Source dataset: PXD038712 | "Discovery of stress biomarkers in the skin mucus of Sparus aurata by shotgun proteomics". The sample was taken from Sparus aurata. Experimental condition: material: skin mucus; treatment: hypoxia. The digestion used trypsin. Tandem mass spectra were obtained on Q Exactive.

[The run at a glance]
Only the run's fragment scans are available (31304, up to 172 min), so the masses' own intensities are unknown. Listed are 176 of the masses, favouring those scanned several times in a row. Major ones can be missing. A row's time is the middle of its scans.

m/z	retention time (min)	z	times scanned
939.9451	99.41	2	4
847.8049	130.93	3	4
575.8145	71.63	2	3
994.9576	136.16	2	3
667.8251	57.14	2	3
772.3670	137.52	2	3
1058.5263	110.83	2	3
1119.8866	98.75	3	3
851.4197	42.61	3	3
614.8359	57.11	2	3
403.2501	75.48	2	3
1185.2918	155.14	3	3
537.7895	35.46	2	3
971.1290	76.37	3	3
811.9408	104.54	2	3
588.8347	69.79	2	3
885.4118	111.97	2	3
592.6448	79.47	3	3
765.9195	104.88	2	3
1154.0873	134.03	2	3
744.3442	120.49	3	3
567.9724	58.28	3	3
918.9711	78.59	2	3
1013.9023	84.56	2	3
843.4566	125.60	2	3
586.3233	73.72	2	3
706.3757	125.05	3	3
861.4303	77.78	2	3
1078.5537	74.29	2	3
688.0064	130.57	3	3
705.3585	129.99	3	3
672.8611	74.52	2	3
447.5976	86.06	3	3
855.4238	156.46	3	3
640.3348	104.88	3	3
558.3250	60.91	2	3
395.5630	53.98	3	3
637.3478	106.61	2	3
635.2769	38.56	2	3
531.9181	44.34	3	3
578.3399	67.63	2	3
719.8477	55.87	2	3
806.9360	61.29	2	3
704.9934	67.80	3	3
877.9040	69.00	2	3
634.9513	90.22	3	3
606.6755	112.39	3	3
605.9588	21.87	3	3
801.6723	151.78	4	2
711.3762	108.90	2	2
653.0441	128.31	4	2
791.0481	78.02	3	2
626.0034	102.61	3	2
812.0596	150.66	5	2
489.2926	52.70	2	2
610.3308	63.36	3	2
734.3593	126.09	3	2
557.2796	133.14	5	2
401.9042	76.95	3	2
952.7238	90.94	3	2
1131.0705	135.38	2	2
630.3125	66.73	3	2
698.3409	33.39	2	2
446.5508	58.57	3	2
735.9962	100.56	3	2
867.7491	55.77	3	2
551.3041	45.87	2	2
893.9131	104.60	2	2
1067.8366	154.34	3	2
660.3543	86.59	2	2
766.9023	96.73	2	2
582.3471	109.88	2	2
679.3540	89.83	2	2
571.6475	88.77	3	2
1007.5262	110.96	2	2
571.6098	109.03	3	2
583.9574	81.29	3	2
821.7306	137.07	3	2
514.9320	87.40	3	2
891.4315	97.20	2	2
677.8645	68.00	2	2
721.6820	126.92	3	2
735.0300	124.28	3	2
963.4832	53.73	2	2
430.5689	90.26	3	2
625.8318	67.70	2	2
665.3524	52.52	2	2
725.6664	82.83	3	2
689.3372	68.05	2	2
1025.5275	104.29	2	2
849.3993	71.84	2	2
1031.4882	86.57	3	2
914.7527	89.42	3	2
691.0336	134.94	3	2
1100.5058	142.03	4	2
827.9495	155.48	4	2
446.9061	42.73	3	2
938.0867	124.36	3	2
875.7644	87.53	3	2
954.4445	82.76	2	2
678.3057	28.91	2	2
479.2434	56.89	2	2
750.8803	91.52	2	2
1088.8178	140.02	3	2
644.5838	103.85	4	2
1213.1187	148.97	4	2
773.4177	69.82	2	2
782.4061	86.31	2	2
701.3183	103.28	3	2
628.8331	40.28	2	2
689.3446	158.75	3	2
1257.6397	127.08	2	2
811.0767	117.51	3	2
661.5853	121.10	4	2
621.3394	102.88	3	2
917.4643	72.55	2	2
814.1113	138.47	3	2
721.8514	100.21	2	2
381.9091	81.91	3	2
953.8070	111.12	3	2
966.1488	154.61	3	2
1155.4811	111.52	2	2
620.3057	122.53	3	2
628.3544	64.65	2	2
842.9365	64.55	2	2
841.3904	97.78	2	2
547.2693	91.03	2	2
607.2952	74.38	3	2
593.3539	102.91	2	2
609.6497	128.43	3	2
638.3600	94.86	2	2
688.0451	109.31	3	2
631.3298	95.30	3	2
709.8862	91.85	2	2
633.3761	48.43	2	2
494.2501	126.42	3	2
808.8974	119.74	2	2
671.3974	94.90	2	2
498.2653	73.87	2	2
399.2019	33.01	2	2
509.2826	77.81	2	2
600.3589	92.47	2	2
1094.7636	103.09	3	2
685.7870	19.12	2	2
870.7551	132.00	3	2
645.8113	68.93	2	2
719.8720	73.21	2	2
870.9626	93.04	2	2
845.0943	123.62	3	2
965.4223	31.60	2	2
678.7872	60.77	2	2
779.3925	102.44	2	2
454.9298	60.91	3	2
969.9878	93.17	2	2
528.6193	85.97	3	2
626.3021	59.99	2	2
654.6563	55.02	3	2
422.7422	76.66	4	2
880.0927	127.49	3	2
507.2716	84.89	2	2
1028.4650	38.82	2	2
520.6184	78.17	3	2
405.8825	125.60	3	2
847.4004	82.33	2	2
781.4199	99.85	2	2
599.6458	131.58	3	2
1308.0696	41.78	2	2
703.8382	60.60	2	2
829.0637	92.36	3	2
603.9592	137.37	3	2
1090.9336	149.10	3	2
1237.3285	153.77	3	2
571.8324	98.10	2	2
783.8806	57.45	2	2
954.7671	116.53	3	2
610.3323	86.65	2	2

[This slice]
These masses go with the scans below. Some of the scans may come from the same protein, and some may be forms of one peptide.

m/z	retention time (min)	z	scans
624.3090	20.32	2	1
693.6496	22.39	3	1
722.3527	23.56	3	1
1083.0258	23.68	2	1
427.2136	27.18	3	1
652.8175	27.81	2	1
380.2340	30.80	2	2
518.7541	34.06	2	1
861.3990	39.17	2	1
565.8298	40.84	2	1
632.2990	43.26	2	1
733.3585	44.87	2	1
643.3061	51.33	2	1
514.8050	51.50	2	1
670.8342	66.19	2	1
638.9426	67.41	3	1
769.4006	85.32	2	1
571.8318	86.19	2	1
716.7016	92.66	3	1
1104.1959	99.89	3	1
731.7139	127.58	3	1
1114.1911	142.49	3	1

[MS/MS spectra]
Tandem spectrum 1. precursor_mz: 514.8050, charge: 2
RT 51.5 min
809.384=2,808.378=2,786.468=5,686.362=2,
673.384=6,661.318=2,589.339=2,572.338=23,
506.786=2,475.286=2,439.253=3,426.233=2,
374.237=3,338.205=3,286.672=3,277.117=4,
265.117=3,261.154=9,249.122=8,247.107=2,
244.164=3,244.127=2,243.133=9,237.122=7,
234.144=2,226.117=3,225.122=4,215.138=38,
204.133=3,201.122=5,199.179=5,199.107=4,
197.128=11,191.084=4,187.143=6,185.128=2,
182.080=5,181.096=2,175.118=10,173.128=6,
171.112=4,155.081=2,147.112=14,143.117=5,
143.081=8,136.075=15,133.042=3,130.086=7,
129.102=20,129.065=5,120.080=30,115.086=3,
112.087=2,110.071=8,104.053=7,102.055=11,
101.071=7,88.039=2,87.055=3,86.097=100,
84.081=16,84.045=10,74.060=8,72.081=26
Best hit: EILTPTINK, 0.99
Marked peaks: 74.060 [T immonium] | 84.045 [E-H2O immonium] | 84.081 [K-NH3 immonium] | 86.097 [L/I immonium] | 87.055 [N immonium] | 102.055 [a1] | 129.102 [y1-H2O] | 130.086 [y1-NH3] | 147.112 [y1] | 171.112 [internal TP-CO] | 181.096 [internal TP-H2O] | 199.107 [internal TP] | 215.138 [a2] | 225.122 [b2-H2O] | 243.133 [b2] | 244.127 [y2-NH3] | 261.154 [y2] | 286.672 [y5++] | 338.205 [b3-H2O] | 374.237 [y3] | 426.233 [internal PTIN] | 439.253 [b4-H2O] | 475.286 [y4] | 572.338 [y5] | 673.384 [y6] | 786.468 [y7]

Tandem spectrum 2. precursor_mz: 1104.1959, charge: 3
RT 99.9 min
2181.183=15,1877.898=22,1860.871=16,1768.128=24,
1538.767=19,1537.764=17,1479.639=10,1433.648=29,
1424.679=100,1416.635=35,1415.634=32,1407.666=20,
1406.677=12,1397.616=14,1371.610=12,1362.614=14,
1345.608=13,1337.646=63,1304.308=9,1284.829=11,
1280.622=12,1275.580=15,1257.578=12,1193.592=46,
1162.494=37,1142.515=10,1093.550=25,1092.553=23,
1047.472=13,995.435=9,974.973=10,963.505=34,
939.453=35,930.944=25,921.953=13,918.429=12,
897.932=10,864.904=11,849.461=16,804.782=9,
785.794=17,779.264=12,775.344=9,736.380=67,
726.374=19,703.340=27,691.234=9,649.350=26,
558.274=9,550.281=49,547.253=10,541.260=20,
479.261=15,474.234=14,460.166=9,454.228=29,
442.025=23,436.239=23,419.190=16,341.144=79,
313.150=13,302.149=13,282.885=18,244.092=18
Best hit: no reliable match

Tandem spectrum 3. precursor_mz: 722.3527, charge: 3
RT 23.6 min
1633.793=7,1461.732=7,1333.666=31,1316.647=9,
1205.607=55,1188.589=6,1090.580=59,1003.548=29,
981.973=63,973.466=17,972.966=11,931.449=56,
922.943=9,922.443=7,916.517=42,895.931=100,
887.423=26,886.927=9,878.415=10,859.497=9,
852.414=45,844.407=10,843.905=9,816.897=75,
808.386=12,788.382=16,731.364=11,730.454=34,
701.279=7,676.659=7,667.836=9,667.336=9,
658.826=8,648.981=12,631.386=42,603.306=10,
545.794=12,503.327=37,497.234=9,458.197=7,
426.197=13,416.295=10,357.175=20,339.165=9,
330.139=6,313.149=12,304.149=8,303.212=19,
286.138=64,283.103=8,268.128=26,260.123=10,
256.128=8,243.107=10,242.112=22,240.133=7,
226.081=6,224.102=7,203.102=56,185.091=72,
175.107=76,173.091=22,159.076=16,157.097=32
Best hit: TTTASAGNQQDSSGEVQSLRK, 0.99
Marked peaks: 159.076 [internal AS] | 173.091 [internal TA] | 175.107 [a2] | 185.091 [b2-H2O] | 203.102 [b2] | 242.112 [internal TAS-H2O] | 243.107 [internal NQ] | 260.123 [internal TAS] | 286.138 [b3-H2O] | 303.212 [y2] | 304.149 [b3] | 330.139 [internal SAGN] | 357.175 [b4-H2O] | 416.295 [y3] | 503.327 [y4] | 545.794 [y10++] | 603.306 [y11++] | 631.386 [y5] | 658.826 [y12-NH3++] | 667.336 [y12++] | 667.836 [y12++ 13C] | 730.454 [y6] | 731.364 [y13++] | 788.382 [y14++] | 808.386 [y15-NH3++] | 816.897 [y15++] | 843.905 [y16-NH3++] | 844.407 [y16-NH3++ 13C] | 852.414 [y16++] | 859.497 [y7] | 886.927 [y17-H2O++] | 887.423 [y17-NH3++] | 895.931 [y17++] | 916.517 [y8] | 922.443 [y18-H2O++] | 922.943 [y18-NH3++] | 931.449 [y18++] | 972.966 [y19-H2O++] | 973.466 [y19-NH3++] | 981.973 [y19++] | 1003.548 [y9] | 1090.580 [y10] | 1188.589 [y11-NH3] | 1205.607 [y11] | 1316.647 [y12-NH3] | 1333.666 [y12] | 1461.732 [y13]

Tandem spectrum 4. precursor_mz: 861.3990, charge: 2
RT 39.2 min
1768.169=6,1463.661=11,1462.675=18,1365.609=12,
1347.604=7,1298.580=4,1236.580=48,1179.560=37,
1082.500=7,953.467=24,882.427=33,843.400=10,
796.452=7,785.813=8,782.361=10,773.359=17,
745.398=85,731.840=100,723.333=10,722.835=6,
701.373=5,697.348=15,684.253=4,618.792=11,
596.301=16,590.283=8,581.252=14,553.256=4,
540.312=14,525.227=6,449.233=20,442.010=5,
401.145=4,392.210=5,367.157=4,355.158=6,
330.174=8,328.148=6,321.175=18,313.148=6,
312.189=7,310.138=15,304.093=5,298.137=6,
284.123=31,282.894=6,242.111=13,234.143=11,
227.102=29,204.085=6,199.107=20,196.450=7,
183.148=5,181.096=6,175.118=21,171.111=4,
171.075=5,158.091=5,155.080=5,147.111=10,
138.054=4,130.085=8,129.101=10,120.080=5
Best hit: ASTPEGPEAGQTFGASSK, 0.99
Marked peaks: 120.080 [F immonium] | 129.101 [y1-H2O] | 130.085 [y1-NH3] | 147.111 [y1] | 155.080 [internal GP] | 171.111 [internal TP-CO] | 181.096 [internal TP-H2O] | 199.107 [internal TP] | 227.102 [internal PE] | 234.143 [y2] | 242.111 [b3-H2O] | 284.123 [internal PEG] | 298.137 [internal PEA] | 310.138 [internal TPE-H2O] | 321.175 [y3] | 328.148 [internal TPE] | 355.158 [internal GPEA] | 392.210 [y4] | 449.233 [y5] | 525.227 [b6-H2O] | 581.252 [internal PEGPEA] | 590.283 [y12++] | 596.301 [y6] | 618.792 [y13++] | 697.348 [y7] | 722.835 [y15-H2O++] | 723.333 [y15-NH3++] | 731.840 [y15++] | 773.359 [y16-H2O++] | 782.361 [y16++] | 882.427 [y9] | 953.467 [y10] | 1082.500 [y11] | 1179.560 [y12] | 1236.580 [y13] | 1347.604 [y14-H2O] | 1365.609 [y14] | 1462.675 [y15]

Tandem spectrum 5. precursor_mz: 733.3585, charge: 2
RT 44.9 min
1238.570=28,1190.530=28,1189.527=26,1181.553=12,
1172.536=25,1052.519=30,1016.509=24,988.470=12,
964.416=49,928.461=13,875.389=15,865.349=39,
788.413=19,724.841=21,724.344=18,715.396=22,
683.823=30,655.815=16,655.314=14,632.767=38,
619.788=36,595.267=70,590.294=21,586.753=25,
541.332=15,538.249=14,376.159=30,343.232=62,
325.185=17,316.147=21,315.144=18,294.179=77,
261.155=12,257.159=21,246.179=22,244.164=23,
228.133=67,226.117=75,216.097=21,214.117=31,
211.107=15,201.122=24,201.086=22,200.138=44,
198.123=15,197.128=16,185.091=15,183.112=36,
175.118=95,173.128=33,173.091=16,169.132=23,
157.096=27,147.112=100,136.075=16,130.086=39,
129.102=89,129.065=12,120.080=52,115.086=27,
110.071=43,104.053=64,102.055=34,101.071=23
Best hit: VGGAEGTKLDEDFK, 0.90
Marked peaks: 102.055 [E immonium] | 120.080 [F immonium] | 129.102 [a2] | 130.086 [y1-NH3] | 147.112 [y1] | 157.096 [b2] | 214.117 [b3] | 294.179 [y2] | 538.249 [y4] | 655.314 [y12++] | 655.815 [y12++ 13C] | 683.823 [y13++] | 724.841 [precursor-NH3++] | 928.461 [b10] | 1052.519 [y9] | 1172.536 [b12] | 1181.553 [y10]
Likely also present: SGMPQVC(+57.02)DSC(+57.02)PVK, 2+, precursor 732.82. Ions: 246.179 [y2] | 343.232 [y3] | 590.294 [y5] | 865.349 [y7] | 964.416 [y8] | 1189.527 [y10]

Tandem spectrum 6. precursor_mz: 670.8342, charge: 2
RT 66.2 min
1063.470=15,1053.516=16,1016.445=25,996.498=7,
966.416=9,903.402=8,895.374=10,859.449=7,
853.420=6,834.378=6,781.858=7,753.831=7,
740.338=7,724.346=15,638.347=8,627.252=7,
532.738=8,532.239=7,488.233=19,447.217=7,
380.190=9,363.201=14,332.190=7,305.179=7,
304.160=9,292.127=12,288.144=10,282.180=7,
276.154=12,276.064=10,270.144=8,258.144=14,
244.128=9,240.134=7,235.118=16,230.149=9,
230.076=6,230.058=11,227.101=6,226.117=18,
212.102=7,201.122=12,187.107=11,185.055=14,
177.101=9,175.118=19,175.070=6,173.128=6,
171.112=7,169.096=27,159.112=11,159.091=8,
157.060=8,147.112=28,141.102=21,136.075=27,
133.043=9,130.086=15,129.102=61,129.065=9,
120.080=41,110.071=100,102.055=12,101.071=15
Best hit: SSLGGSVDYGLTGK, 0.90
Marked peaks: 129.102 [y1-H2O] | 130.086 [y1-NH3] | 136.075 [Y immonium] | 147.112 [y1] | 157.060 [b2-H2O] | 175.070 [b2] | 187.107 [y2-NH3] | 270.144 [b3-H2O] | 305.179 [y3] | 638.347 [y6] | 996.498 [y10] | 1053.516 [y11]

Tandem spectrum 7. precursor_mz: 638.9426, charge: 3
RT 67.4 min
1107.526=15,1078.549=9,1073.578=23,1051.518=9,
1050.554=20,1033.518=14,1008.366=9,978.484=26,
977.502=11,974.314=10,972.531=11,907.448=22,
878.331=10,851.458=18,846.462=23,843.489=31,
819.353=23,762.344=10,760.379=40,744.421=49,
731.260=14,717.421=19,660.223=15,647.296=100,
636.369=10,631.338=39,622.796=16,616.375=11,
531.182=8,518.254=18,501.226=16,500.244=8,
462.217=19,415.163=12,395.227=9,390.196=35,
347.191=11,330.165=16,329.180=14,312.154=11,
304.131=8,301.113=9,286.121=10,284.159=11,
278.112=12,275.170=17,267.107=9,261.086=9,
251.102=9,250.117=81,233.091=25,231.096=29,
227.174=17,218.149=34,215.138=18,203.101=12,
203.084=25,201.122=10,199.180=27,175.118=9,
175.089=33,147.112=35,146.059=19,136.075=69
Best hit: NYDYDHEAFLGQDEAK, 0.99
Marked peaks: 136.075 [Y immonium] | 147.112 [y1] | 201.122 [y2-NH3] | 218.149 [y2] | 250.117 [a2] | 261.086 [b2-NH3] | 267.107 [internal HE] | 278.112 [b2] | 301.113 [internal GQD] | 329.180 [y3-H2O] | 330.165 [y3-NH3] | 347.191 [y3] | 462.217 [y4] | 531.182 [internal DYDH] | 622.796 [y11++] | 647.296 [y6] | 760.379 [y7] | 819.353 [y14++] | 907.448 [y8] | 978.484 [y9] | 1008.366 [b8] | 1107.526 [y10]
Likely also present: ILAQSQGAITFK, 2+, precursor 638.87. Ions: 227.174 [b2] | 395.227 [y3] | 636.369 [y6] | 851.458 [y8] | 1050.554 [y10]

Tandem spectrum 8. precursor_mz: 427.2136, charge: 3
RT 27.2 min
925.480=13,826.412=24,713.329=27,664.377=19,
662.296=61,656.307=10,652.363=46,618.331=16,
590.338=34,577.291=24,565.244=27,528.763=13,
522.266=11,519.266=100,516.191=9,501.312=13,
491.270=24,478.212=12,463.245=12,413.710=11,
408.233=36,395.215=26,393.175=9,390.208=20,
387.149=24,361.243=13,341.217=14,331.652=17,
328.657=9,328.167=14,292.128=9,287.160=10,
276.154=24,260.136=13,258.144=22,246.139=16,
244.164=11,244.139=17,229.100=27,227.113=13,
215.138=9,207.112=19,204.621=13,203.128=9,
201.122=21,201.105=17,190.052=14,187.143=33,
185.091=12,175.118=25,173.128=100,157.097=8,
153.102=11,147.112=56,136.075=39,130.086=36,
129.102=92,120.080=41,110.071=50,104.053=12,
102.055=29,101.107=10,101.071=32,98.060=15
Best hit: SRFQVPSSDEK, 0.99
Marked peaks: 101.071 [Q immonium] | 101.107 [K immonium] | 102.055 [E immonium] | 120.080 [F immonium] | 129.102 [y1-H2O] | 130.086 [y1-NH3] | 147.112 [y1] | 227.113 [b2-NH3] | 244.139 [b2] | 258.144 [y2-H2O] | 260.136 [b4++] | 276.154 [y2] | 331.652 [y6++] | 387.149 [internal PSSD] | 478.212 [y4] | 491.270 [a4] | 516.191 [internal PSSDE] | 519.266 [b4] | 565.244 [y5] | 590.338 [a5] | 618.331 [b5] | 662.296 [y6]
Likely also present: KPMVLGHEASGR, 3+, precursor 427.90. Ions: 175.118 [y1] | 390.208 [y4] | 656.307 [y6] | 713.329 [y7] | 826.412 [y8] | 925.480 [y9]

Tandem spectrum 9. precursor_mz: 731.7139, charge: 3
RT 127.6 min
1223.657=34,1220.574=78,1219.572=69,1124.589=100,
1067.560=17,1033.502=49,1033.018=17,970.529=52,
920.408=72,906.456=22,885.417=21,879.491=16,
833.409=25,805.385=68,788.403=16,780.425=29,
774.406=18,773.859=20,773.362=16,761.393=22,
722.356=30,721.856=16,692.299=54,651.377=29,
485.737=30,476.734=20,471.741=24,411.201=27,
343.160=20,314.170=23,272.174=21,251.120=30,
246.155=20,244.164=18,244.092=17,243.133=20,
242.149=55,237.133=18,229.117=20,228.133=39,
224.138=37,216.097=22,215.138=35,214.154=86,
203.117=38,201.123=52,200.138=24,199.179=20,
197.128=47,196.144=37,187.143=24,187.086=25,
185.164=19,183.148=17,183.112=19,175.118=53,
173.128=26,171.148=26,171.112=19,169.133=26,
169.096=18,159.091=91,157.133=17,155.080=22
Best hit: KFEQNVSHVGSTVESLLYR, 0.99
Marked peaks: 175.118 [y1] | 476.734 [b8-H2O++] | 485.737 [b8++] | 651.377 [y5] | 780.425 [y6] | 833.409 [b7] | 879.491 [y7] | 1033.018 [y18++] | 1067.560 [y9] | 1124.589 [y10] | 1223.657 [y11]

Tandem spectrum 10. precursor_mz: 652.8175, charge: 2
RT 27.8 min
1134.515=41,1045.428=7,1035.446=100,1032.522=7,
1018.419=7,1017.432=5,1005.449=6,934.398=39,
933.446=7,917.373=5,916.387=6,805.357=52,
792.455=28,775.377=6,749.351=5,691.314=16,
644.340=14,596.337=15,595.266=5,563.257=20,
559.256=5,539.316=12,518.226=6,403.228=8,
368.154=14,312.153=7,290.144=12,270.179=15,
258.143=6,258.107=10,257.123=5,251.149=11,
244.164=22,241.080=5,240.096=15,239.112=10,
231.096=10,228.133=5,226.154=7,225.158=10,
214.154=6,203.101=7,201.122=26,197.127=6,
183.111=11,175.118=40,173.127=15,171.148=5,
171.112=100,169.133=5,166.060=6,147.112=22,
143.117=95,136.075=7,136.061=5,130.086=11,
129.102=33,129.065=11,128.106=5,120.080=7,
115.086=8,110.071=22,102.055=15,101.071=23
Best hit: AVVTENQC(+57.02)IDR, 0.99
Marked peaks: 101.071 [Q immonium] | 102.055 [E immonium] | 143.117 [a2] | 171.112 [b2] | 173.127 [internal VT-CO] | 175.118 [y1] | 183.111 [internal VT-H2O] | 201.122 [internal VT] | 203.101 [internal TE-CO] | 231.096 [internal TE] | 270.179 [b3] | 290.144 [y2] | 403.228 [y3] | 518.226 [y8++] | 563.257 [y4] | 691.314 [y5] | 805.357 [y6] | 916.387 [y7-H2O] | 917.373 [y7-NH3] | 934.398 [y7] | 1017.432 [y8-H2O] | 1018.419 [y8-NH3] | 1035.446 [y8] | 1134.515 [y9]

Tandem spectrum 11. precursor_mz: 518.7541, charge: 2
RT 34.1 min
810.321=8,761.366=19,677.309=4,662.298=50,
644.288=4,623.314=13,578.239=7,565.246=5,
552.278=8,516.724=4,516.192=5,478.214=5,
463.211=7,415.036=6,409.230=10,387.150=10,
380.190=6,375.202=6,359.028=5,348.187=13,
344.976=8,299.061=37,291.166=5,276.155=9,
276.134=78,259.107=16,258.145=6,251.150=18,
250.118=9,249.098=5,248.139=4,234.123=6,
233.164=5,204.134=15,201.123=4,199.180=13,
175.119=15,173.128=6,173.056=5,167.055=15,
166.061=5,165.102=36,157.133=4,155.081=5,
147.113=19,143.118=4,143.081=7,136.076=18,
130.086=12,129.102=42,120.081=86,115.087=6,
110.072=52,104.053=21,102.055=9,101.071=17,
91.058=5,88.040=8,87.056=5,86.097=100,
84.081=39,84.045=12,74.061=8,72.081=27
Compared with scan 8, this peptide measures about 243.13 Da lighter. The peaks in common include scan 8's y1, y2, y4, y5 and y6. Shifted by that mass: that scan's b4 to 276.134 (b2 here), b5 to 375.202 (b3 here).
Best hit: FQVPSSDEK, 0.90
Marked peaks: 72.081 [V immonium] | 84.045 [E-H2O immonium] | 84.081 [K-NH3 immonium] | 88.040 [D immonium] | 101.071 [Q immonium] | 102.055 [E immonium] | 120.081 [F immonium] | 129.102 [y1-H2O] | 130.086 [y1-NH3] | 147.113 [y1] | 248.139 [a2] | 258.145 [y2-H2O] | 259.107 [b2-NH3] | 276.134 [b2] | 276.155 [y2] | 375.202 [b3] | 387.150 [internal PSSD] | 478.214 [y4] | 516.192 [internal PSSDE] | 565.246 [y5] | 644.288 [y6-H2O] | 662.298 [y6] | 761.366 [y7]
Likely also present: LHETAAM(+15.99)AAQHSMVDDGSGK, 4+, precursor 518.73. Ions: 204.134 [y2] | 251.150 [b2] | 291.166 [y3] | 348.187 [y4] | 380.190 [b3] | 463.211 [y5] | 552.278 [b5] | 578.239 [y6] | 623.314 [b6] | 677.309 [y7]

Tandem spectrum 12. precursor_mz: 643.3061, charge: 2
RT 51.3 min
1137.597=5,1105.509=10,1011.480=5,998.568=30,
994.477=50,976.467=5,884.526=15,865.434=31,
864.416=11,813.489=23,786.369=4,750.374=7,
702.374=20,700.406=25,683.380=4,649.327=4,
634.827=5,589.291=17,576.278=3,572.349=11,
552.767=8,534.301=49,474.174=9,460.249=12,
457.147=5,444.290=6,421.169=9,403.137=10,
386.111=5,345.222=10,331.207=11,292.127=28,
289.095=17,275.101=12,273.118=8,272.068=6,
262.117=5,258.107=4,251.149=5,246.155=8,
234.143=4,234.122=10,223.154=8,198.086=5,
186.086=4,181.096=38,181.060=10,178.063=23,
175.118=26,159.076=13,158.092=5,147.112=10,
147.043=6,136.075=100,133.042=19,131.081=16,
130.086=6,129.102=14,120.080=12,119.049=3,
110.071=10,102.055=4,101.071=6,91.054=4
Best hit: YQEYIEEGVR, 0.99
Marked peaks: 101.071 [Q immonium] | 102.055 [E immonium] | 136.075 [Y immonium] | 158.092 [y1-NH3] | 175.118 [y1] | 275.101 [b2-NH3] | 292.127 [b2] | 331.207 [y3] | 421.169 [b3] | 460.249 [y4] | 552.767 [y9-H2O++] | 589.291 [y5] | 702.374 [y6] | 865.434 [y7] | 976.467 [y8-H2O] | 994.477 [y8] | 1105.509 [y9-NH3]

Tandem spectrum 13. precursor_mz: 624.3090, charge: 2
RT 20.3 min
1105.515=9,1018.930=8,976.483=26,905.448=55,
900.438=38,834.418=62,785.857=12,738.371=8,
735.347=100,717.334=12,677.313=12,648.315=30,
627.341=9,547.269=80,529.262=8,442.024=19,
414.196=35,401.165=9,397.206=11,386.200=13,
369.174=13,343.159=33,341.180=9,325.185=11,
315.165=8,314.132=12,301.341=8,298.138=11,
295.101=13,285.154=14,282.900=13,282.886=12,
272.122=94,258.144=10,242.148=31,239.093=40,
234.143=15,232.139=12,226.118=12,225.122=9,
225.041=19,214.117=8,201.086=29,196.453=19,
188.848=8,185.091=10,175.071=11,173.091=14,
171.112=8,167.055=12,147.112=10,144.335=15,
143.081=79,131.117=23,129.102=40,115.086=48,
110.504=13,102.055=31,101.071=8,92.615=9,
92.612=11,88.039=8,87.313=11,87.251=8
Best hit: AAEAAVSTPSESK, 0.99
Marked peaks: 102.055 [E immonium] | 115.086 [a2] | 129.102 [y1-H2O] | 143.081 [b2] | 147.112 [y1] | 171.112 [internal AV] | 173.091 [internal AE-CO] | 185.091 [internal PS] | 201.086 [internal AE] | 234.143 [y2] | 242.148 [internal AAV] | 258.144 [internal AVS] | 272.122 [b3] | 314.132 [internal PSE] | 315.165 [a4] | 343.159 [b4] | 386.200 [a5] | 401.165 [internal PSES] | 414.196 [b5] | 529.262 [y5-H2O] | 547.269 [y5] | 648.315 [y6] | 717.334 [y7-H2O] | 735.347 [y7] | 834.418 [y8] | 905.448 [y9] | 976.483 [y10]

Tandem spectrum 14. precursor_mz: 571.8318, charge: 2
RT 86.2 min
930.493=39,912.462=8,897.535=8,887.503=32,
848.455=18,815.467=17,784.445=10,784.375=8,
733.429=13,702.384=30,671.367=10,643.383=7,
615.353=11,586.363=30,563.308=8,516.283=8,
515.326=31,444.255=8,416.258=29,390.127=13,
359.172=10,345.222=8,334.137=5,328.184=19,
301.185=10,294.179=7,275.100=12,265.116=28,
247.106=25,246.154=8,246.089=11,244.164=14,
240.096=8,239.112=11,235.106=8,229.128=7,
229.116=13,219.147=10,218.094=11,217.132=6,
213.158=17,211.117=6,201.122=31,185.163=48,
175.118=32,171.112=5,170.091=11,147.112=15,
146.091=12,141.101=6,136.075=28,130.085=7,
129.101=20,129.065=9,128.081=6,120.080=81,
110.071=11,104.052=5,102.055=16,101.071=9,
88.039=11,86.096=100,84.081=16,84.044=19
Best hit: VLDLSVNNLR, 0.99
Marked peaks: 86.096 [L/I immonium] | 88.039 [D immonium] | 175.118 [y1] | 185.163 [a2] | 213.158 [b2] | 328.184 [b3] | 516.283 [y4] | 563.308 [precursor-NH3++] | 615.353 [y5] | 702.384 [y6] | 815.467 [y7] | 930.493 [y8]
Likely also present: EYDFAVAVAR, 2+, precursor 570.79. Ions: 246.154 [y2] | 345.222 [y3] | 416.258 [y4] | 515.326 [y5] | 586.363 [y6] | 733.429 [y7] | 848.455 [y8]

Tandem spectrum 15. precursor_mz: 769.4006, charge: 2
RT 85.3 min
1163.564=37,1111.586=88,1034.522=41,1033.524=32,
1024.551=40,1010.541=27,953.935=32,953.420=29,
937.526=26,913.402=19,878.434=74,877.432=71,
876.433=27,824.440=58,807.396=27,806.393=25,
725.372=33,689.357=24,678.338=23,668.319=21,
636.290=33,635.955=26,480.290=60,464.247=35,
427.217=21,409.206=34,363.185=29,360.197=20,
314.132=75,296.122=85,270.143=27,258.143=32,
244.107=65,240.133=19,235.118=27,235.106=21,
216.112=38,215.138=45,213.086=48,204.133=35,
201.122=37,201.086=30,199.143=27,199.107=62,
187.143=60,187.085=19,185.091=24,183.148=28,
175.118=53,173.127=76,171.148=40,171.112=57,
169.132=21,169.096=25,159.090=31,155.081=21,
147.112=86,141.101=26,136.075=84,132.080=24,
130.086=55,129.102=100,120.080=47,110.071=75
Best hit: DPTLSSIVMNPHVK, 0.90
Marked peaks: 110.071 [H immonium] | 129.102 [y1-H2O] | 130.086 [y1-NH3] | 147.112 [y1] | 185.091 [a2] | 213.086 [b2] | 296.122 [b3-H2O] | 314.132 [b3] | 409.206 [b4-H2O] | 427.217 [b4] | 480.290 [y4] | 725.372 [y6] | 824.440 [y7] | 937.526 [y8] | 1024.551 [y9] | 1111.586 [y10]

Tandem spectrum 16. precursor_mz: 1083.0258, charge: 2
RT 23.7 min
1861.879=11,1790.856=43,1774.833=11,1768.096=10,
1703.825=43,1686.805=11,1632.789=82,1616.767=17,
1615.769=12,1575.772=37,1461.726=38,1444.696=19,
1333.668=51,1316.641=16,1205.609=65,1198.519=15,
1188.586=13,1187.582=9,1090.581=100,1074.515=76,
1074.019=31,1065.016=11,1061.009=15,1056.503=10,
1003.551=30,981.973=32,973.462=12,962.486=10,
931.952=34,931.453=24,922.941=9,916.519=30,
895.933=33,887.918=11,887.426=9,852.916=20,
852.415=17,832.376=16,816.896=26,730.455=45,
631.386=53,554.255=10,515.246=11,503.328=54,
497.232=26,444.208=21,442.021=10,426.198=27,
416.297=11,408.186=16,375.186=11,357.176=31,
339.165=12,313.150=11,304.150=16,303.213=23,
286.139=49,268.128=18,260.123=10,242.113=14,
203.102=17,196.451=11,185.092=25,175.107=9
The same neutral mass as scan 3, in a different charge state and at about the same time. The peaks in common include that scan's y11, y12, y13, y15++, y16++, y17++, y18++ and y19++.
Best hit: TTTASAGNQQDSSGEVQSLRK, 0.99
Marked peaks: 175.107 [a2] | 185.092 [b2-H2O] | 203.102 [b2] | 242.113 [internal TAS-H2O] | 260.123 [internal TAS] | 286.139 [b3-H2O] | 303.213 [y2] | 304.150 [b3] | 357.176 [b4-H2O] | 375.186 [b4] | 416.297 [y3] | 444.208 [b5-H2O] | 503.328 [y4] | 515.246 [b6-H2O] | 631.386 [y5] | 730.455 [y6] | 816.896 [y15++] | 832.376 [b9] | 852.415 [y16++] | 852.916 [y16++ 13C] | 887.426 [y17-NH3++] | 895.933 [y17++] | 916.519 [y8] | 922.941 [y18-NH3++] | 931.453 [y18++] | 931.952 [y18++ 13C] | 973.462 [y19-NH3++] | 981.973 [y19++] | 1003.551 [y9] | 1074.019 [precursor-H2O++] | 1074.515 [precursor-NH3++] | 1090.581 [y10] | 1188.586 [y11-NH3] | 1205.609 [y11] | 1316.641 [y12-NH3] | 1333.668 [y12] | 1444.696 [y13-NH3] | 1461.726 [y13] | 1575.772 [y14] | 1615.769 [y15-NH3] | 1616.767 [y15-NH3 13C] | 1632.789 [y15] | 1686.805 [y16-NH3] | 1703.825 [y16] | 1790.856 [y17] | 1861.879 [y18]

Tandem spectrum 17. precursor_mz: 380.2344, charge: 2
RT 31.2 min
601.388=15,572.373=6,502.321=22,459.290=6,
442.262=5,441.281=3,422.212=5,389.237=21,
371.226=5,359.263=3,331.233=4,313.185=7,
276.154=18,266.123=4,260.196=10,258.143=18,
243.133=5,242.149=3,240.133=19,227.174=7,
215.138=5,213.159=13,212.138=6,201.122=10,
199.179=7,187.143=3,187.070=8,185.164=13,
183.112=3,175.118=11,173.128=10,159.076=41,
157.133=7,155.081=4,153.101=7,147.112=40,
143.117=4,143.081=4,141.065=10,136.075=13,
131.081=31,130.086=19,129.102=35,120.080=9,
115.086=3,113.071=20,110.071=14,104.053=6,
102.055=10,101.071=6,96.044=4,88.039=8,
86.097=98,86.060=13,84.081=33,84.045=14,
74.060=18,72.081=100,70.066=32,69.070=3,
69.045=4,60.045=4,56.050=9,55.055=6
Best hit: GTVLLEK, 0.98
Marked peaks: 72.081 [V immonium] | 74.060 [T immonium] | 84.045 [E-H2O immonium] | 84.081 [K-NH3 immonium] | 86.097 [L/I immonium] | 102.055 [E immonium] | 129.102 [y1-H2O] | 130.086 [y1-NH3] | 131.081 [a2] | 141.065 [b2-H2O] | 147.112 [y1] | 159.076 [b2] | 173.128 [internal TV-CO] | 183.112 [internal TV-H2O] | 185.164 [internal VL-CO] | 199.179 [internal LL-CO] | 201.122 [internal TV] | 213.159 [internal VL] | 215.138 [internal LE-CO] | 227.174 [internal LL] | 240.133 [b3-H2O] | 243.133 [internal LE] | 258.143 [b3] | 276.154 [y2] | 371.226 [b4] | 389.237 [y3] | 502.321 [y4] | 601.388 [y5]

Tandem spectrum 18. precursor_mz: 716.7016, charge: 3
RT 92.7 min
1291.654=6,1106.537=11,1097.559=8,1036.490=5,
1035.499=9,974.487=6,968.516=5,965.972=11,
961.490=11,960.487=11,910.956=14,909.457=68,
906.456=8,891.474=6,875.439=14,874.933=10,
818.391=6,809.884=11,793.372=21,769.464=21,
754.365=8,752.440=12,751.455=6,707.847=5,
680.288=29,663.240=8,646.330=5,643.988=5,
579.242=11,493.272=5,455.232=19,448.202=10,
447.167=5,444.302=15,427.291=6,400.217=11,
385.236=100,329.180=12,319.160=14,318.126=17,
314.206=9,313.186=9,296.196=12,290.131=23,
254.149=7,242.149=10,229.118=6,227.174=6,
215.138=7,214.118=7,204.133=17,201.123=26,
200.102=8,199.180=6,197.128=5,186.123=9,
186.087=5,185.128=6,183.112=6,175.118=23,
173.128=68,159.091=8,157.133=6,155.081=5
Best hit: SLQALQTDGKAEIITMEDGK, 0.99
Marked peaks: 173.128 [a2] | 183.112 [b2-H2O] | 186.123 [y2-H2O] | 201.123 [b2] | 204.133 [y2] | 313.186 [internal LQA] | 319.160 [y3] | 329.180 [b3] | 400.217 [b4] | 448.202 [y4] | 579.242 [y5] | 646.330 [y12++] | 680.288 [y6] | 754.365 [y14++] | 793.372 [y7] | 809.884 [y15-NH3++] | 818.391 [y15++] | 874.933 [y16++] | 875.439 [y16++ 13C] | 906.456 [y8] | 965.972 [y18-NH3++] | 974.487 [y18++] | 1035.499 [y9] | 1106.537 [y10] | 1291.654 [y12]
Likely also present: MWETDPLDRIR, 2+, precursor 716.35. Ions: 175.118 [y1] | 318.126 [b2] | 444.302 [y3] | 447.167 [b3] | 663.240 [b5] | 769.464 [y6]

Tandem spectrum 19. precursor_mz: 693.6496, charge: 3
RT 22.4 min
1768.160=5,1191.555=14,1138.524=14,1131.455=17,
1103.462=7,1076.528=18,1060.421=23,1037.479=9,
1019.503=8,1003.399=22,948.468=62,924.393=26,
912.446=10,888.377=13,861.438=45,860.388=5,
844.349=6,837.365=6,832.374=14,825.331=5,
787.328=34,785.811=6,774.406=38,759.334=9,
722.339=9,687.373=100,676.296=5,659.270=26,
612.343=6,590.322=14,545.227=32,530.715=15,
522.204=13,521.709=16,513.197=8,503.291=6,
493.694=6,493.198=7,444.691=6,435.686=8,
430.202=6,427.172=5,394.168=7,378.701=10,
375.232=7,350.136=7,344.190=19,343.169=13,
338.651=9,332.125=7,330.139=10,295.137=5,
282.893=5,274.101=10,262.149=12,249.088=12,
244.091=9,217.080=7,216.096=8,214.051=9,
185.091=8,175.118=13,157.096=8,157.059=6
Best hit: RGESDNQTDGASSSPSQLSR, 0.99
Marked peaks: 157.096 [internal SP-CO] | 175.118 [y1] | 185.091 [internal SP] | 216.096 [internal SQ] | 217.080 [internal ES] | 244.091 [internal DGA] | 262.149 [y2] | 274.101 [internal GES] | 330.139 [b6++] | 343.169 [b3] | 344.190 [y6++] | 375.232 [y3] | 378.701 [y7-H2O++] | 394.168 [b7++] | 430.202 [b4] | 435.686 [b8-H2O++] | 444.691 [b8++] | 493.198 [b9-H2O++] | 493.694 [b9-NH3++] | 503.291 [y4] | 521.709 [b10-H2O++] | 522.204 [b10-NH3++] | 530.715 [b10++] | 545.227 [b5] | 590.322 [y5] | 659.270 [b6] | 687.373 [y6] | 759.334 [y15-NH3++] | 774.406 [y7] | 787.328 [b7] | 861.438 [y8] | 888.377 [b8] | 924.393 [y18-H2O++] | 948.468 [y9] | 1003.399 [b9] | 1019.503 [y10] | 1060.421 [b10] | 1076.528 [y11] | 1103.462 [a11] | 1131.455 [b11] | 1191.555 [y12]

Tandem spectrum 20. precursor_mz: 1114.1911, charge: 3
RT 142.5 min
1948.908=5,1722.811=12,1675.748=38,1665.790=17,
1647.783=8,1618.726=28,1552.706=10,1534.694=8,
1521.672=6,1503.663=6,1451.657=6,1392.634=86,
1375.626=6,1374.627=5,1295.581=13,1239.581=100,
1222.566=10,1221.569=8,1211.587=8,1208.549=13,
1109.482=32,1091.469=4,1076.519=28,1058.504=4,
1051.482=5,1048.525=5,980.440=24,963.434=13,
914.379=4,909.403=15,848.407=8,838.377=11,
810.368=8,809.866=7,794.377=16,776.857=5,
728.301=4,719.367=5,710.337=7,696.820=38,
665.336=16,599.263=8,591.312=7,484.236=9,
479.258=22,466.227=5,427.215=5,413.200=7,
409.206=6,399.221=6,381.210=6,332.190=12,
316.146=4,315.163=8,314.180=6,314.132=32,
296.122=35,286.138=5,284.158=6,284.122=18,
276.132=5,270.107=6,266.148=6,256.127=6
Best hit: KSDLFQEDLYPDTIGPEPSVEADEWFQGK, 0.99
Marked peaks: 266.148 [internal PSV-H2O] | 276.132 [internal FQ] | 284.122 [internal GPE] | 284.158 [internal PSV] | 314.132 [b3-NH3] | 314.180 [y3-H2O] | 315.163 [y3-NH3] | 316.146 [internal SDL] | 332.190 [y3] | 413.200 [internal EPSV] | 427.215 [b4-NH3] | 479.258 [y4] | 484.236 [internal PDTIG] | 591.312 [b5] | 599.263 [internal PSVEAD] | 665.336 [y5] | 696.820 [y12++] | 719.367 [b6] | 776.857 [b13++] | 794.377 [y6] | 809.866 [y14++] | 810.368 [y14++ 13C] | 838.377 [y15++] | 848.407 [b7] | 909.403 [y7] | 963.434 [b8] | 980.440 [y8] | 1048.525 [a9] | 1051.482 [y19++] | 1058.504 [b9-H2O] | 1076.519 [b9] | 1091.469 [y9-H2O] | 1109.482 [y9] | 1208.549 [y10] | 1211.587 [a10] | 1221.569 [b10-H2O] | 1222.566 [b10-H2O 13C] | 1239.581 [b10] | 1295.581 [y11] | 1374.627 [y12-H2O] | 1375.626 [y24++] | 1392.634 [y12] | 1451.657 [b12] | 1503.663 [y13-H2O] | 1521.672 [y13] | 1534.694 [b13-H2O] | 1552.706 [b13] | 1618.726 [y14] | 1647.783 [b14-H2O] | 1665.790 [b14] | 1675.748 [y15] | 1722.811 [b15] | 1948.908 [b17]

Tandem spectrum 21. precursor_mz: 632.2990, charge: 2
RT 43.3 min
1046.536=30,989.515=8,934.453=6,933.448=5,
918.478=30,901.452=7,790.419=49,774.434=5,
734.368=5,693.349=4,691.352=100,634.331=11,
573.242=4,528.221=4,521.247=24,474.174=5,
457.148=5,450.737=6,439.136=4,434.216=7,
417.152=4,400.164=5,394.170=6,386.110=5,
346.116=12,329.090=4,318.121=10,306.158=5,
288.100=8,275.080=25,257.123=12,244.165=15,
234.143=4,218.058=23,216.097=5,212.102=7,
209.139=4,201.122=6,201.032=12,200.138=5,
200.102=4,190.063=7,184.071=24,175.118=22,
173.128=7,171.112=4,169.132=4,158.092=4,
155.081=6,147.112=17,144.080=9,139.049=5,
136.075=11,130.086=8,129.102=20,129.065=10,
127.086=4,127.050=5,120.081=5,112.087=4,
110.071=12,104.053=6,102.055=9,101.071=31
Best hit: GC(+57.02)GAQVGLSQMR, 0.99
Marked peaks: 101.071 [Q immonium] | 104.053 [M immonium] | 112.087 [R-NH3 immonium] | 129.065 [internal GA] | 158.092 [y1-NH3] | 171.112 [internal GL] | 173.128 [internal LS-CO] | 175.118 [y1] | 190.063 [a2] | 200.102 [internal AQ] | 201.122 [internal LS] | 216.097 [internal SQ] | 218.058 [b2] | 257.123 [internal GAQ] | 275.080 [b3] | 306.158 [y2] | 318.121 [a4] | 346.116 [b4] | 417.152 [internal C(+57.02)GAQ] | 434.216 [y3] | 450.737 [y8-H2O++] | 457.148 [b5-NH3] | 474.174 [b5] | 521.247 [y4] | 573.242 [b6] | 634.331 [y5] | 691.352 [y6] | 790.419 [y7] | 901.452 [y8-NH3] | 918.478 [y8] | 989.515 [y9] | 1046.536 [y10]

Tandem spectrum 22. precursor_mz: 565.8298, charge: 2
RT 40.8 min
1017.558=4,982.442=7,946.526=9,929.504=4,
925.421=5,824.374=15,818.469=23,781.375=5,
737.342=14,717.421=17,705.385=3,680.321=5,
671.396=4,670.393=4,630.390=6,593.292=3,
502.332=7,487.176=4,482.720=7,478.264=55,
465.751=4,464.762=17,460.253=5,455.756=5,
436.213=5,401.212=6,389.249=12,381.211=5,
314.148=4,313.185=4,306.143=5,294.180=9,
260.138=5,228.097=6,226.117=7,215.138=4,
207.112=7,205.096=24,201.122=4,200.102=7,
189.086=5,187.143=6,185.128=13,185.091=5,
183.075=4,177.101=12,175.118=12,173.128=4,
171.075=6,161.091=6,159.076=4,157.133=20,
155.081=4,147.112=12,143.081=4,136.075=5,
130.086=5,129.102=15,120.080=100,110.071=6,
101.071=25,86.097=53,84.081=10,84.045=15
Best hit: LAQTSQITIR, 0.99
Marked peaks: 84.045 [Q-NH3 immonium] | 86.097 [L/I immonium] | 101.071 [Q immonium] | 157.133 [a2] | 175.118 [y1] | 185.128 [b2] | 313.185 [b3] | 389.249 [y3] | 464.762 [y8-H2O++] | 502.332 [y4] | 630.390 [y5] | 717.421 [y6] | 818.469 [y7] | 929.504 [y8-NH3] | 946.526 [y8] | 1017.558 [y9]
Likely also present: FGTSGSDPSFK, 2+, precursor 565.26. Ions: 147.112 [y1] | 205.096 [b2] | 294.180 [y2] | 306.143 [b3] | 381.211 [y3] | 478.264 [y4] | 593.292 [y5] | 680.321 [y6] | 737.342 [y7] | 824.374 [y8] | 925.421 [y9] | 982.442 [y10]

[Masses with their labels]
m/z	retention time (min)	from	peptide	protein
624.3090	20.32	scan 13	AAEAAVSTPSESK	RTF2
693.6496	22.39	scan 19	RGESDNQTDGASSSPSQLSR	Trichohyalin-like (A0A671U6P6)
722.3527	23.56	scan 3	TTTASAGNQQDSSGEVQSLRK	coro1a
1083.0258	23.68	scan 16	TTTASAGNQQDSSGEVQSLRK	coro1a
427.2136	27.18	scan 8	SRFQVPSSDEK	rpz4
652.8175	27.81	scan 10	AVVTENQC(+57.02)IDR	BTAF1
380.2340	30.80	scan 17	GTVLLEK	coro1a
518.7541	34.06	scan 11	FQVPSSDEK	rpz4
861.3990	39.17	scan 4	ASTPEGPEAGQTFGASSK	Trichohyalin-like (A0A671U6P6)
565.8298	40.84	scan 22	LAQTSQITIR	DGKA
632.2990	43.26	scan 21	GC(+57.02)GAQVGLSQMR	RNF114
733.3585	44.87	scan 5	VGGAEGTKLDEDFK	SH3GL1
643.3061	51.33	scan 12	YQEYIEEGVR	RNF114
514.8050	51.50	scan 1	EILTPTINK	PDLIM2
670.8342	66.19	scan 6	SSLGGSVDYGLTGK	ACAD9
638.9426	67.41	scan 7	NYDYDHEAFLGQDEAK	CALU
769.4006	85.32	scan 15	DPTLSSIVMNPHVK	ATP5O
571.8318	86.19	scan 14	VLDLSVNNLR	LRRC47
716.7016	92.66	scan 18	SLQALQTDGKAEIITMEDGK	VPS25
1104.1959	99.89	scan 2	unassigned	-
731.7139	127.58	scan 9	KFEQNVSHVGSTVESLLYR	ACAD9
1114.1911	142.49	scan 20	KSDLFQEDLYPDTIGPEPSVEADEWFQGK	coro1a

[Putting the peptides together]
- Scans 3, 16, 17 and 20: 3 peptides of Coronin (coro1a, A0A671Y936). These scans cover residues 207-213, 355-383 and 414-434 of its 457 residues.
- Scans 4 and 19: 2 peptides of Trichohyalin-like (LOC115581325, A0A671U6P6). These scans cover residues 486-503 and 1709-1728 of its 1775 residues.
- Scans 6 and 9: 2 peptides of Complex I assembly factor ACAD9, mitochondrial (ACAD9, A0A671WD65). These scans cover residues 483-496 and 510-528 of its 631 residues.
- Scans 8 and 11: 2 peptides of Rapunzel 4 (rpz4, A0A671W923). These scans cover residues 298-308 of its 391 residues.
- Scans 12 and 21: 2 peptides of E3 ubiquitin-protein ligase RNF114 (RNF114, A0A671WF75). These scans cover residues 92-103 and 112-121 of its 227 residues.